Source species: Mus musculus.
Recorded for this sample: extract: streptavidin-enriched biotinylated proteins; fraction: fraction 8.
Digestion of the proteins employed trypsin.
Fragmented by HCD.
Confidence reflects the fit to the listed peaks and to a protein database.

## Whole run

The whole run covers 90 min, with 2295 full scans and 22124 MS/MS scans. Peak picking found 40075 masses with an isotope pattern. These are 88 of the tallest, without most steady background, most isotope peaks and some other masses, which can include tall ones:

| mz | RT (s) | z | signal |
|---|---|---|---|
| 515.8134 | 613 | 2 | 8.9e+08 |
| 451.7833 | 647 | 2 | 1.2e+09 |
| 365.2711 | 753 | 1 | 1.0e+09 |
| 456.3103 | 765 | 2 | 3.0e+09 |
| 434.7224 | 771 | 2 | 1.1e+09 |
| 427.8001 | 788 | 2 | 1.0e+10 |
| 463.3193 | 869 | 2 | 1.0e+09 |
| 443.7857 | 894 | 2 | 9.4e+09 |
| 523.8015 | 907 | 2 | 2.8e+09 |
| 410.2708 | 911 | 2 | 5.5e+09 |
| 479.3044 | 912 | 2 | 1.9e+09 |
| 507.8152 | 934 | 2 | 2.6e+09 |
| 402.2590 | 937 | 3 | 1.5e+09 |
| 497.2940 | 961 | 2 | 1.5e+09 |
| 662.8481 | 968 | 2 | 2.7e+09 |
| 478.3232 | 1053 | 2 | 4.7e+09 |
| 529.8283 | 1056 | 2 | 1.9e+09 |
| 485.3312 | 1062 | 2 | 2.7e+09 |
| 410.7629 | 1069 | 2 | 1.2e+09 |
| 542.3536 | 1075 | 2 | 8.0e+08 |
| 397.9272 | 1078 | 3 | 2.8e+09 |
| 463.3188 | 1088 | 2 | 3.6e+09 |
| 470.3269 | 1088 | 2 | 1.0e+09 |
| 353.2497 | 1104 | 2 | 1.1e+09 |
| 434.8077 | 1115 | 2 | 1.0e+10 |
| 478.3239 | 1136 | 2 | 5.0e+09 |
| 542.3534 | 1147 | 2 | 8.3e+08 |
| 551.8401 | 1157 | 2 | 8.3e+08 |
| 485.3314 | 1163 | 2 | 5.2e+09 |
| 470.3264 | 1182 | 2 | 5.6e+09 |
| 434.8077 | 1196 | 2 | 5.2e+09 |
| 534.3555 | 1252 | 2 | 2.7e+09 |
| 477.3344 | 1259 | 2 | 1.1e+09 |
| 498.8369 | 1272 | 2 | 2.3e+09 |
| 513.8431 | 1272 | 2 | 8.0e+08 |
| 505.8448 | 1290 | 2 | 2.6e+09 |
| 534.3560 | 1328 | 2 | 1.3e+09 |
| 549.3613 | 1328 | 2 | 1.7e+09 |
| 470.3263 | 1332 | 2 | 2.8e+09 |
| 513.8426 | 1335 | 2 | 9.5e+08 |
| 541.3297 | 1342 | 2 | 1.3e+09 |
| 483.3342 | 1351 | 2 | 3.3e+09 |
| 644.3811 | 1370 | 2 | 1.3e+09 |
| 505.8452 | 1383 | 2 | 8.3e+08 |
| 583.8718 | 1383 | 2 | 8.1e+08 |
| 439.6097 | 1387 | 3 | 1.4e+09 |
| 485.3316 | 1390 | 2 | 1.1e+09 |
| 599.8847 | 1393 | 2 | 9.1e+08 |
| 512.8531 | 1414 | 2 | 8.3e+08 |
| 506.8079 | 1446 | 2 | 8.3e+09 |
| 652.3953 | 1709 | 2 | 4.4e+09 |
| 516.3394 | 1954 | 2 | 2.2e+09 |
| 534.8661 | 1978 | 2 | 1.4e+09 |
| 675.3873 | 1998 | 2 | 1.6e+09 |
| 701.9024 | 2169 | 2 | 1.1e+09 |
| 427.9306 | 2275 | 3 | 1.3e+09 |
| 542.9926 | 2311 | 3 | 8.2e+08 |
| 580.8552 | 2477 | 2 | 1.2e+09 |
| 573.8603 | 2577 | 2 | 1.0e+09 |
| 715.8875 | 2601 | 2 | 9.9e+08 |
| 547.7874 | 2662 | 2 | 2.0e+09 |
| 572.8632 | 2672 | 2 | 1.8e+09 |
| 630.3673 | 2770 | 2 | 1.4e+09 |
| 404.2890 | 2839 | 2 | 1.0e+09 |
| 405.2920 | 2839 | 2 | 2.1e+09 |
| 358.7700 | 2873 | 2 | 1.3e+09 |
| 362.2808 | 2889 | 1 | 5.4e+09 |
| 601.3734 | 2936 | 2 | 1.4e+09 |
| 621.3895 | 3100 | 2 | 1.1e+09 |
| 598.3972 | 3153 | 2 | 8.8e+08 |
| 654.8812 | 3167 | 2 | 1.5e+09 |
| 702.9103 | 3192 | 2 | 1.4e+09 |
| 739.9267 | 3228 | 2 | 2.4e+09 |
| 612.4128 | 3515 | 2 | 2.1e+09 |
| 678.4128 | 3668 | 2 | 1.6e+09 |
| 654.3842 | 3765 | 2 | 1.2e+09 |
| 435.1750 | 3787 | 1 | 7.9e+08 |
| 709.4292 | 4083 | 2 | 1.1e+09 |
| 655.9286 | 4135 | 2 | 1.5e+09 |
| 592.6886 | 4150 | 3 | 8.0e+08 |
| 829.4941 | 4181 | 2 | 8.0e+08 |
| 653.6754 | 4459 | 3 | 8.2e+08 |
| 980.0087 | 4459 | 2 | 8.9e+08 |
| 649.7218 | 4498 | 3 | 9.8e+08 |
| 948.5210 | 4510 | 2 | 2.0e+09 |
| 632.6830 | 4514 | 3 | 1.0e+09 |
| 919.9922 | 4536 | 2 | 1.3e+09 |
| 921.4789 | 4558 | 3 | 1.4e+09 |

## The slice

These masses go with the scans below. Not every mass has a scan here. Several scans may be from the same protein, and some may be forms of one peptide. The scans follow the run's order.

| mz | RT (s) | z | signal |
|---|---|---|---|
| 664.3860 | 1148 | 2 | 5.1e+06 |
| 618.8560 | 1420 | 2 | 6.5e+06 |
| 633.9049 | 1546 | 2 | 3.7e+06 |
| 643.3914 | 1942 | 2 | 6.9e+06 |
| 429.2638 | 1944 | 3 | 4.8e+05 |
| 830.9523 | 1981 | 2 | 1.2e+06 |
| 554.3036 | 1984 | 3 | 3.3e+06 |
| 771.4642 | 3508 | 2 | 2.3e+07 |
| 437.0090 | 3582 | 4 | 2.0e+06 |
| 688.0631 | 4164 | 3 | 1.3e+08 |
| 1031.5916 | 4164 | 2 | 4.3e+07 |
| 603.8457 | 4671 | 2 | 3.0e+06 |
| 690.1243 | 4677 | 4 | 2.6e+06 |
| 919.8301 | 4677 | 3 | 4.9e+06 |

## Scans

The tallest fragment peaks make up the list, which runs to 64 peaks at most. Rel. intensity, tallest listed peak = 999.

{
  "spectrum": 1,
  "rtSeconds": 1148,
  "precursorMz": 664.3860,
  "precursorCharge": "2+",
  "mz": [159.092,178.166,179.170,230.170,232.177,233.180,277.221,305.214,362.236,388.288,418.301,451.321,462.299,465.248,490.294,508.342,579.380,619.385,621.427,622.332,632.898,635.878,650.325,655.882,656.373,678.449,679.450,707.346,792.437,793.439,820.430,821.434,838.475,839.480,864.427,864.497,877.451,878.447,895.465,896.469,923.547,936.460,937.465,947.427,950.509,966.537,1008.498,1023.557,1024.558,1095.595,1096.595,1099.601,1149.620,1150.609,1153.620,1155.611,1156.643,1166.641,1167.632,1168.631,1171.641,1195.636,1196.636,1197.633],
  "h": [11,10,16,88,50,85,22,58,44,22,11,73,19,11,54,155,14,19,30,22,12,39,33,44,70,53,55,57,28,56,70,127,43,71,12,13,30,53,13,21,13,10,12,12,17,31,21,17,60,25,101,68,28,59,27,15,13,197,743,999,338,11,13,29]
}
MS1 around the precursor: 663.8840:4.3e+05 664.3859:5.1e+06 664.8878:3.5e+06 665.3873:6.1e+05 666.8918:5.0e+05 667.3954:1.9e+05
Hits:
#1 [TMTpro]-GQC[Carbamidomethyl]GIGK[TMTpro]	0.99
Protein: Rho GTPase-activating protein 35 (Arhgap35, Q91YM2)
Annotated peaks: whole tag = 305.214, b1+ = 362.236, y1+ = 451.321, a2+ = 462.299, b2+ = 490.294, y2+ = 508.342, y3+ = 621.427, a3+ = 622.332, b3+ = 650.325, y4+ = 678.449, b4+ = 707.346, a5+ = 792.437, b5+ = 820.430, y5+ = 838.475, b6+ = 877.451, y6+ = 966.537

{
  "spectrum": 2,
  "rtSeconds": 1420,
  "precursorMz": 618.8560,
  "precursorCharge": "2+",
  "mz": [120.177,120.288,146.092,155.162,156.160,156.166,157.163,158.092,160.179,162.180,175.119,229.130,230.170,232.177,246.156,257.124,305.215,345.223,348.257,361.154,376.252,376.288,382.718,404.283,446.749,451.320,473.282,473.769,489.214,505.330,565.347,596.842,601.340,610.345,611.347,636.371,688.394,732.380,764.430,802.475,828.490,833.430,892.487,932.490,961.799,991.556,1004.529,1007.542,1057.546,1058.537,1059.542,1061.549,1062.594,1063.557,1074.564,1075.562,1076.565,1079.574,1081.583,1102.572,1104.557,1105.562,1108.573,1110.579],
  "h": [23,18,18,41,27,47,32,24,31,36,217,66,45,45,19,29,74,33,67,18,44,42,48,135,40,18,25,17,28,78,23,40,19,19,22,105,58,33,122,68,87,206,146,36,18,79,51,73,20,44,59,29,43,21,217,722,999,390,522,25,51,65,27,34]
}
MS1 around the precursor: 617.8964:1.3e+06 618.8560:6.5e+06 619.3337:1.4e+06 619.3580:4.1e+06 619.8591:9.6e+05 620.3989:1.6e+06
Hits:
#1 [TMTpro]-VTMQQVAR	0.99
Protein: Calcium uptake protein 1, mitochondrial (Micu1, Q8VCX5)
Annotated peaks: y1-NH3+ = 158.092, y1+ = 175.119, y2-NH3+ = 229.130, y2+ = 246.156, whole tag = 305.215, y3+ = 345.223, internal TMQ = 361.154, a1+ = 376.288, b1+ = 404.283, y4+ = 473.282, internal TMQQ = 489.214, b2+ = 505.330, y5+ = 601.340, parent-NH3++ = 610.345, b3+ = 636.371, y6+ = 732.380, b4+ = 764.430, y7+ = 833.430, b5+ = 892.487, b6+ = 991.556, b7+ = 1062.594

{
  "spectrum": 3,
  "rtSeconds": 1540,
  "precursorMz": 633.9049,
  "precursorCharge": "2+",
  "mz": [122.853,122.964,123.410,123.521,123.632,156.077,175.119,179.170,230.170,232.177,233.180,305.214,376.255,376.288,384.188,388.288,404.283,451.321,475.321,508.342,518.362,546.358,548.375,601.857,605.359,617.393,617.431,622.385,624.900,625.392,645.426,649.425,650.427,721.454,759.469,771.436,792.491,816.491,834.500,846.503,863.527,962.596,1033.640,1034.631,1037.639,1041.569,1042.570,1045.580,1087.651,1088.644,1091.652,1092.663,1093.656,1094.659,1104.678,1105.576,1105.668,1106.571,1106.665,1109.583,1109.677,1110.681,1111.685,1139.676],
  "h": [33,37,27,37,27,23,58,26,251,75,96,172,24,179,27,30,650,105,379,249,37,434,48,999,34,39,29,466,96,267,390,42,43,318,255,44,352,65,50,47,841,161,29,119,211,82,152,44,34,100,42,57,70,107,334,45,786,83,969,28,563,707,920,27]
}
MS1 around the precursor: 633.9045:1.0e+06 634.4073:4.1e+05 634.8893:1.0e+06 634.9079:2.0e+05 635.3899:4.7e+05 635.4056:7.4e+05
Hits:
#1 [TMTpro]-VAAVNGK[TMTpro]	0.99
Protein: Neural cell adhesion molecule 2 (Ncam2, O35136) (or a close relative)
Annotated peaks: whole tag = 305.214, a1+ = 376.288, b1+ = 404.283, y1+ = 451.321, b2+ = 475.321, y2+ = 508.342, a3+ = 518.362, b3+ = 546.358, y3-NH3+ = 605.359, a4+ = 617.431, y3+ = 622.385, parent-H2O++ = 624.900, parent-NH3++ = 625.392, b4+ = 645.426, y4+ = 721.454, b5+ = 759.469, y5+ = 792.491, b6+ = 816.491, y6-NH3+ = 846.503, y6+ = 863.527

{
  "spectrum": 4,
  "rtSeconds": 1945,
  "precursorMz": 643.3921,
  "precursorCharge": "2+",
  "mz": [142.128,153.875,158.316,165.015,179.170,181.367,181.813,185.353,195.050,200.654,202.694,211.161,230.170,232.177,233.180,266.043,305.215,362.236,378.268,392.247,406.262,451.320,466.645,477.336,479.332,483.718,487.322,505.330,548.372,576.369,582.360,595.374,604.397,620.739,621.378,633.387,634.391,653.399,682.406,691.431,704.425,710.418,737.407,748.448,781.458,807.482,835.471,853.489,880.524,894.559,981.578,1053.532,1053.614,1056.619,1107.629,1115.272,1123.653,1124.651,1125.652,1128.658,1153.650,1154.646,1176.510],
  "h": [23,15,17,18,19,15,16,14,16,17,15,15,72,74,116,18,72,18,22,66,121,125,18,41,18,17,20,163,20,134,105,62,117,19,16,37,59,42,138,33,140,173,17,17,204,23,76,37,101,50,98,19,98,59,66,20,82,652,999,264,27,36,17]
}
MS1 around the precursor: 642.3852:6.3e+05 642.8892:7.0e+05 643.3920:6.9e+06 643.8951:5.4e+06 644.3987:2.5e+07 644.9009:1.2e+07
Hits:
#1 [TMTpro]-TVAGAMK[TMTpro]	0.99
Protein: Rho GTPase-activating protein 35 (Arhgap35, Q91YM2)
Annotated peaks: whole tag = 305.215, a1+ = 378.268, b1+ = 406.262, y1+ = 451.320, a2+ = 477.336, b2-H2O+ = 487.322, b2+ = 505.330, a3+ = 548.372, b3+ = 576.369, y2+ = 582.360, b4+ = 633.387, parent-H2O++ = 634.391, y3+ = 653.399, b5+ = 704.425, y4+ = 710.418, y5+ = 781.458, b6+ = 835.471, y6+ = 880.524

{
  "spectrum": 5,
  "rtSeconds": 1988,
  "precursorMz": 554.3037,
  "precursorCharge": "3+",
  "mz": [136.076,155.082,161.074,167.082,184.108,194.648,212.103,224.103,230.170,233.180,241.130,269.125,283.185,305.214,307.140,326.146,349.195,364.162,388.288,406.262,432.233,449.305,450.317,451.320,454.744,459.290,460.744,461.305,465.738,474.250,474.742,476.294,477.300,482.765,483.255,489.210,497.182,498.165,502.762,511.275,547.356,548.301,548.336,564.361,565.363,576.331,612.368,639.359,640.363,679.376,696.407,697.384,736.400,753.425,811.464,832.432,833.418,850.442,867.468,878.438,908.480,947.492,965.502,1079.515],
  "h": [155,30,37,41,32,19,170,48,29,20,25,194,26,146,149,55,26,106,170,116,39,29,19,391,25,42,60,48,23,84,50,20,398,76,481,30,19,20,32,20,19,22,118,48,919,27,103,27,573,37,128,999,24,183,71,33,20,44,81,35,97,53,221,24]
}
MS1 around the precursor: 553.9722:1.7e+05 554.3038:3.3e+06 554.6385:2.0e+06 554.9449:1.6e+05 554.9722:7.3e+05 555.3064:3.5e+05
Hits:
#1 [TMTpro]-TAYGPNGMNK[TMTpro]	0.99
Protein: T-complex protein 1 subunit theta (Cct8, P42932)
Annotated peaks: immonium Y = 136.076, internal GP = 155.082, internal PN-CO = 184.108, internal PN = 212.103, internal GPN = 269.125, y2++ = 283.185, whole tag = 305.214, internal GPNG = 326.146, b1+ = 406.262, a2+ = 449.305, y1+ = 451.320, b2-H2O+ = 459.290, y6-NH3++ = 474.250, b2+ = 477.300, y6++ = 482.765, y7-NH3++ = 502.762, y7++ = 511.275, y2-H2O+ = 547.356, parent-H2O+++ = 548.301, y2-NH3+ = 548.336, y2+ = 565.363, a3+ = 612.368, b3+ = 640.363, b4-H2O+ = 679.376, y3+ = 696.407, b4+ = 697.384, y4-NH3+ = 736.400, y4+ = 753.425, y5-NH3+ = 850.442, y5+ = 867.468, b6+ = 908.480, b7-H2O+ = 947.492, b7+ = 965.502, b8-NH3+ = 1079.515

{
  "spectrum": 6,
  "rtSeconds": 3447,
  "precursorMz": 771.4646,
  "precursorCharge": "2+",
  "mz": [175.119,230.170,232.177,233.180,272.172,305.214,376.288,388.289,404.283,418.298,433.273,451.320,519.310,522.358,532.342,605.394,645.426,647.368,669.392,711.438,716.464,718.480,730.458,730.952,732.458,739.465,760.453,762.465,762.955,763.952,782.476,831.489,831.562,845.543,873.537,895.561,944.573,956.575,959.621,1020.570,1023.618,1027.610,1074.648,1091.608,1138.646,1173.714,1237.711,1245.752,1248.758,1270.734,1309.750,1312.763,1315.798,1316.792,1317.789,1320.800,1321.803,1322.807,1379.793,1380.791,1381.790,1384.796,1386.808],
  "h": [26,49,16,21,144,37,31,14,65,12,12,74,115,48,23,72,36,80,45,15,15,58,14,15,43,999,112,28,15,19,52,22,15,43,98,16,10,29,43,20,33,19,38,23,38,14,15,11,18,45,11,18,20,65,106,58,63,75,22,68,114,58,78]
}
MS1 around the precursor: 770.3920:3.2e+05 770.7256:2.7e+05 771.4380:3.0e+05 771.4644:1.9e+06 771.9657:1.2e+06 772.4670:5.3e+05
Hits:
#1 [TMTpro]-VDQIIM[Oxidation]AK[TMTpro]	0.99
Protein: T-complex protein 1 subunit theta (Cct8, P42932)
Annotated peaks: whole tag = 305.214, a1+ = 376.288, b1+ = 404.283, y1+ = 451.320, b2+ = 519.310, y2+ = 522.358, y3-CH4SO+ = 605.394, b3+ = 647.368, y3+ = 669.392, y4-CH4SO+ = 718.480, a4+ = 732.458, parent-CH4SO++ = 739.465, b4+ = 760.453, parent-H2O++ = 762.465, parent-NH3++ = 762.955, y4+ = 782.476, y5-CH4SO+ = 831.562, a5+ = 845.543, b5+ = 873.537, y5+ = 895.561, b6-CH4SO+ = 956.575, y6-CH4SO+ = 959.621, b6+ = 1020.570, y6+ = 1023.618, b7-CH4SO+ = 1027.610, y7-CH4SO+ = 1074.648, b7+ = 1091.608, y7+ = 1138.646

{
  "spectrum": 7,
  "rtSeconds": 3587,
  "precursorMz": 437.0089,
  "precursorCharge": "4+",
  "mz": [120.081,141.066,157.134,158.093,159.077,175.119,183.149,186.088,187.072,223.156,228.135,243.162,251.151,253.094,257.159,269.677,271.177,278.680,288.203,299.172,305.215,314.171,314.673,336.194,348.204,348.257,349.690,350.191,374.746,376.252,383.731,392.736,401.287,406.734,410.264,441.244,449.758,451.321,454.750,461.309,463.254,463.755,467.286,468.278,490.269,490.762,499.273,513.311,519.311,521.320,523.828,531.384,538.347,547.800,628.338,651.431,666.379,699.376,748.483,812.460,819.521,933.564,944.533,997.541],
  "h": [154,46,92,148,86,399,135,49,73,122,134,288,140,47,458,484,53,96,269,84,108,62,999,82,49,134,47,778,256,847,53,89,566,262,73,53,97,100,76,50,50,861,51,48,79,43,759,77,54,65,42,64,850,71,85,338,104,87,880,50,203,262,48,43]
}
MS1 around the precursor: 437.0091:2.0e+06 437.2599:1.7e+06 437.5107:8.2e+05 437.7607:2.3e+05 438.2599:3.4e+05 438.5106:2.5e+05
Hits:
#1 [TMTpro]-AHDALNAPLHILR	0.99
Protein: Zinc finger ZZ-type and EF-hand domain-containing protein 1 (Zzef1, Q5SSH7)
Annotated peaks: y1-NH3+ = 158.093, internal DA-CO = 159.077, y1+ = 175.119, internal NA = 186.088, internal DA = 187.072, internal LH-CO = 223.156, internal LN = 228.135, internal LH = 251.151, internal HD = 253.094, b2++ = 257.159, y4++ = 269.677, y2-NH3+ = 271.177, y2+ = 288.203, internal ALN = 299.172, whole tag = 305.215, b3++ = 314.673, internal PLH = 348.204, a1+ = 348.257, b4++ = 350.191, y6++ = 374.746, b1+ = 376.252, y3+ = 401.287, b5++ = 406.734, y7++ = 410.264, b6-H2O++ = 454.750, b6++ = 463.755, y8++ = 467.286, b7-H2O++ = 490.269, b7-NH3++ = 490.762, b7++ = 499.273, b2+ = 513.311, y4-NH3+ = 521.320, y9++ = 523.828, y4+ = 538.347, b8++ = 547.800, b3+ = 628.338, y5+ = 651.431, b4+ = 699.376, y6+ = 748.483, b5+ = 812.460, y7+ = 819.521, y8+ = 933.564, b7+ = 997.541

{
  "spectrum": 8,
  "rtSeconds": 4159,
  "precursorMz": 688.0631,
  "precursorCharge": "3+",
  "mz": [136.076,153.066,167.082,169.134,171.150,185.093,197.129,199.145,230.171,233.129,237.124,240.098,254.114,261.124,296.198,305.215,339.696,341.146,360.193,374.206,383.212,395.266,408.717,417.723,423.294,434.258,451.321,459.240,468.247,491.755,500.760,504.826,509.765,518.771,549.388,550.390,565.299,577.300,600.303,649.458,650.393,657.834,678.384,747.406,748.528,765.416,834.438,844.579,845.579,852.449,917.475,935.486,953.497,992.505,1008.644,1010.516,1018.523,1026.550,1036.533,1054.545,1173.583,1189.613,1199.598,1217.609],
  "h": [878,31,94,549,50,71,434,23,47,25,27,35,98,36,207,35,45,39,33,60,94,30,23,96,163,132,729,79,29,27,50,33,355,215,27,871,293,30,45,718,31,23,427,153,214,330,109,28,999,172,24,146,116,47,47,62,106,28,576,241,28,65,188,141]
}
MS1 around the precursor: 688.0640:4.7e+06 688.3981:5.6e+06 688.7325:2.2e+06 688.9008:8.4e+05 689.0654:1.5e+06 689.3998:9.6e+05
Hits:
#1 [TMTpro]-EMLSSTTYPVVVK[TMTpro]	0.99
Protein: Synapsin-1 (Syn1, O88935)
Annotated peaks: immonium Y = 136.076, internal PV-CO = 169.134, internal VV-CO = 171.150, internal PV = 197.129, internal VV = 199.145, internal YP-CO = 233.129, internal YP = 261.124, internal PVV = 296.198, whole tag = 305.215, internal YPV = 360.193, internal PVVV = 395.266, y5++ = 423.294, b1+ = 434.258, y1+ = 451.321, y6++ = 504.826, y2+ = 550.390, b2+ = 565.299, y3+ = 649.458, a3+ = 650.393, b3+ = 678.384, b4-H2O+ = 747.406, y4+ = 748.528, b4+ = 765.416, b5-H2O+ = 834.438, y5+ = 845.579, b5+ = 852.449, b6-H2O+ = 935.486, b6+ = 953.497, y6+ = 1008.644, a7+ = 1026.550, b7-H2O+ = 1036.533, b7+ = 1054.545, a8+ = 1189.613, b8-H2O+ = 1199.598, b8+ = 1217.609

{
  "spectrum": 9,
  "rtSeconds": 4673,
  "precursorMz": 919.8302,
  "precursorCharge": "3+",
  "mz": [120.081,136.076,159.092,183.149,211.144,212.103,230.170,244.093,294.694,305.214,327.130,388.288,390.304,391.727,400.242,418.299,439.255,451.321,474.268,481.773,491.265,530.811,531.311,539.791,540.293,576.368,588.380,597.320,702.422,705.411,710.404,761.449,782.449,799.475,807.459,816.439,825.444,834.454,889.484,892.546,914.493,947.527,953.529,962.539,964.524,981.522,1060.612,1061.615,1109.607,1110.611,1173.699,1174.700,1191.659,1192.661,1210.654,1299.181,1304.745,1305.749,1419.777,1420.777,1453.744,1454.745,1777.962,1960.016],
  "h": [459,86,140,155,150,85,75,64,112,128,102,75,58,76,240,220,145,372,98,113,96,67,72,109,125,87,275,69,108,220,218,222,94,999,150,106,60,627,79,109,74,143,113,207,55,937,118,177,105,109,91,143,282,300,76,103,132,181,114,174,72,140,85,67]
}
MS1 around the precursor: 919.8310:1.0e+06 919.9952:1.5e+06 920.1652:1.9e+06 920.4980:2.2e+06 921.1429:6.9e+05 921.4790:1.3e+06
Hits:
#1 [TMTpro]-LGTEEFPLIDQTFYPNHK[TMTpro]	0.99
Protein: Synapsin-1 (Syn1, O88935)
Annotated peaks: immonium F = 120.081, immonium Y = 136.076, internal PL-CO = 183.149, internal PL = 211.144, internal PN = 212.103, internal DQ = 244.093, y2++ = 294.694, whole tag = 305.214, a1+ = 390.304, y4-NH3++ = 391.727, y4++ = 400.242, b1+ = 418.299, internal PLID = 439.255, y1+ = 451.321, y5++ = 481.773, b3+ = 576.368, y2+ = 588.380, y7-NH3++ = 597.320, y3+ = 702.422, b4+ = 705.411, y4-NH3+ = 782.449, y4+ = 799.475, b5-H2O+ = 816.439, b5+ = 834.454, a6+ = 953.529, y5+ = 962.539, b6+ = 981.522, y6+ = 1109.607, y6+ M+1 = 1110.611, b8+ = 1191.659, b8+ M+1 = 1192.661, y7+ = 1210.654, b9+ = 1304.745, b9+ M+1 = 1305.749, b10+ = 1419.777, b10+ M+1 = 1420.777, y9+ = 1453.744

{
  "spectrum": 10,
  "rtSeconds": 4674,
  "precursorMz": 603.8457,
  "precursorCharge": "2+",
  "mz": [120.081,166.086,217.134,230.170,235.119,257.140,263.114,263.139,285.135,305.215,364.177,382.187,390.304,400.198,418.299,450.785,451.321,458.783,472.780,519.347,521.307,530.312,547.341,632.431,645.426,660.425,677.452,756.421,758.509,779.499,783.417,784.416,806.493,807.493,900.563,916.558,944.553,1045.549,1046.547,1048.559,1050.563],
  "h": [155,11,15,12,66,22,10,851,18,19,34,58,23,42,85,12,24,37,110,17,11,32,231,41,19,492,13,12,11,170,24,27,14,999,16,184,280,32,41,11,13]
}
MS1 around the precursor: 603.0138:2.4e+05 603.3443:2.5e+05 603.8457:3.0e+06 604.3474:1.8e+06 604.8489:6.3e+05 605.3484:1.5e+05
Hits:
#1 [TMTpro]-LELFHPF	0.99
Protein: Rho GTPase-activating protein 35 (Arhgap35, Q91YM2)
Annotated peaks: immonium F = 120.081, y1+ = 166.086, internal HP = 235.119, internal FH-CO = 257.140, y2+ = 263.139, internal FH = 285.135, whole tag = 305.215, y3-H2O+ = 382.187, a1+ = 390.304, y3+ = 400.198, b1+ = 418.299, b5++ = 472.780, a2+ = 519.347, b6++ = 521.307, b2+ = 547.341, a3+ = 632.431, b3+ = 660.425, a4+ = 779.499, b4+ = 807.493, a5+ = 916.558, b5+ = 944.553

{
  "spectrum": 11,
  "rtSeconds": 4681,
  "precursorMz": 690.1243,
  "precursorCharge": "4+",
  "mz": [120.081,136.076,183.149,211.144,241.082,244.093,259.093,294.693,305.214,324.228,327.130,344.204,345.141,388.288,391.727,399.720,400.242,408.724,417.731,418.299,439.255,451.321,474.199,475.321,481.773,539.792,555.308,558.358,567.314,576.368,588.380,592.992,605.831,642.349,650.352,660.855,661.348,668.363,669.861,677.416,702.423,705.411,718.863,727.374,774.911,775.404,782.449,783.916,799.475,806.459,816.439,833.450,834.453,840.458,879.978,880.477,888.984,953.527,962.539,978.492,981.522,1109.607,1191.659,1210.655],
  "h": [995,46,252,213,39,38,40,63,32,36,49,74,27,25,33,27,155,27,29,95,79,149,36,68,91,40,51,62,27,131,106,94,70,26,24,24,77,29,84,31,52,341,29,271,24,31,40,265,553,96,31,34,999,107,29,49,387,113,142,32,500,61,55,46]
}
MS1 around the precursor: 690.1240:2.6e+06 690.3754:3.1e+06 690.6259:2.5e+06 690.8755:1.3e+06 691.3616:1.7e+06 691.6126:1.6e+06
The same neutral mass as scan 9, at another charge and at about the same time. Recurring here: that scan's y2++, y3+, y4+, y4++, y5+, y5++, y6+ and y7+.
Hits:
#1 [TMTpro]-LGTEEFPLIDQTFYPNHK[TMTpro]	0.99
Protein: Synapsin-1 (Syn1, O88935)
Annotated peaks: immonium F = 120.081, immonium Y = 136.076, internal PL-CO = 183.149, internal PL = 211.144, internal EE-H2O = 241.082, internal DQ = 244.093, internal EE = 259.093, y2++ = 294.693, whole tag = 305.214, internal PLI = 324.228, internal DQT-H2O = 327.130, internal DQT = 345.141, y4-NH3++ = 391.727, y4++ = 400.242, b1+ = 418.299, internal PLID = 439.255, y1+ = 451.321, b2+ = 475.321, y5++ = 481.773, y6++ = 555.308, b3-H2O+ = 558.358, internal PLIDQ = 567.314, b3+ = 576.368, y2+ = 588.380, y12+++ = 592.992, y7++ = 605.831, y8-H2O++ = 660.855, y8-NH3++ = 661.348, internal PLIDQT = 668.363, y8++ = 669.861, a4+ = 677.416, y3+ = 702.423, b4+ = 705.411, y9-NH3++ = 718.863, y9++ = 727.374, y10-H2O++ = 774.911, y10-NH3++ = 775.404, y4-NH3+ = 782.449, y10++ = 783.916, y4+ = 799.475, a5+ = 806.459, b5-H2O+ = 816.439, b5+ = 834.453, y11++ = 840.458, y12-H2O++ = 879.978, y12-NH3++ = 880.477, y12++ = 888.984, a6+ = 953.527, y5+ = 962.539, b6+ = 981.522, y6+ = 1109.607, b8+ = 1191.659, y7+ = 1210.655

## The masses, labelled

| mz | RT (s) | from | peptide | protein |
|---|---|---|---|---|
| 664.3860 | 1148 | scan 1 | [TMTpro]-GQC[Carbamidomethyl]GIGK[TMTpro] | Arhgap35 |
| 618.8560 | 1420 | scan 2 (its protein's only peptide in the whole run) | [TMTpro]-VTMQQVAR | Micu1 (rests on one peptide) |
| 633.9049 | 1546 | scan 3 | [TMTpro]-VAAVNGK[TMTpro] | Ncam2 (or a close relative) |
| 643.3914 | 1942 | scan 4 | [TMTpro]-TVAGAMK[TMTpro] | Arhgap35 |
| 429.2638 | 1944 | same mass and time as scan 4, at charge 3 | [TMTpro]-TVAGAMK[TMTpro] | Arhgap35 |
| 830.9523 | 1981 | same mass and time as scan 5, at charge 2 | [TMTpro]-TAYGPNGMNK[TMTpro] | Cct8 |
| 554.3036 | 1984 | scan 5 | [TMTpro]-TAYGPNGMNK[TMTpro] | Cct8 |
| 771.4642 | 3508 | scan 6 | [TMTpro]-VDQIIM[Oxidation]AK[TMTpro] | Cct8 |
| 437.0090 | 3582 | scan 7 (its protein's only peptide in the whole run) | [TMTpro]-AHDALNAPLHILR | Zzef1 (rests on one peptide) |
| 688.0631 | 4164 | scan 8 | [TMTpro]-EMLSSTTYPVVVK[TMTpro] | Syn1 |
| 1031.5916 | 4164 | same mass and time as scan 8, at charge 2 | [TMTpro]-EMLSSTTYPVVVK[TMTpro] | Syn1 |
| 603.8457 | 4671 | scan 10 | [TMTpro]-LELFHPF | Arhgap35 |
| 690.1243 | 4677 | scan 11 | [TMTpro]-LGTEEFPLIDQTFYPNHK[TMTpro] | Syn1 |
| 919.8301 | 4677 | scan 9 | [TMTpro]-LGTEEFPLIDQTFYPNHK[TMTpro] | Syn1 |

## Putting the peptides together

- Scans 1, 4 and 10: 3 peptides of Rho GTPase-activating protein 35 (Arhgap35, Q91YM2). These scans cover residues 29-35, 931-937 and 1316-1322 of its 1499 residues.
- Scans 5 and 6: 2 peptides of T-complex protein 1 subunit theta (Cct8, P42932). These scans cover residues 45-54 and 521-528 of its 548 residues.
- Scans 8, 9 and 11: 2 peptides of Synapsin-1 (Syn1, O88935). These scans cover residues 239-269 of its 706 residues.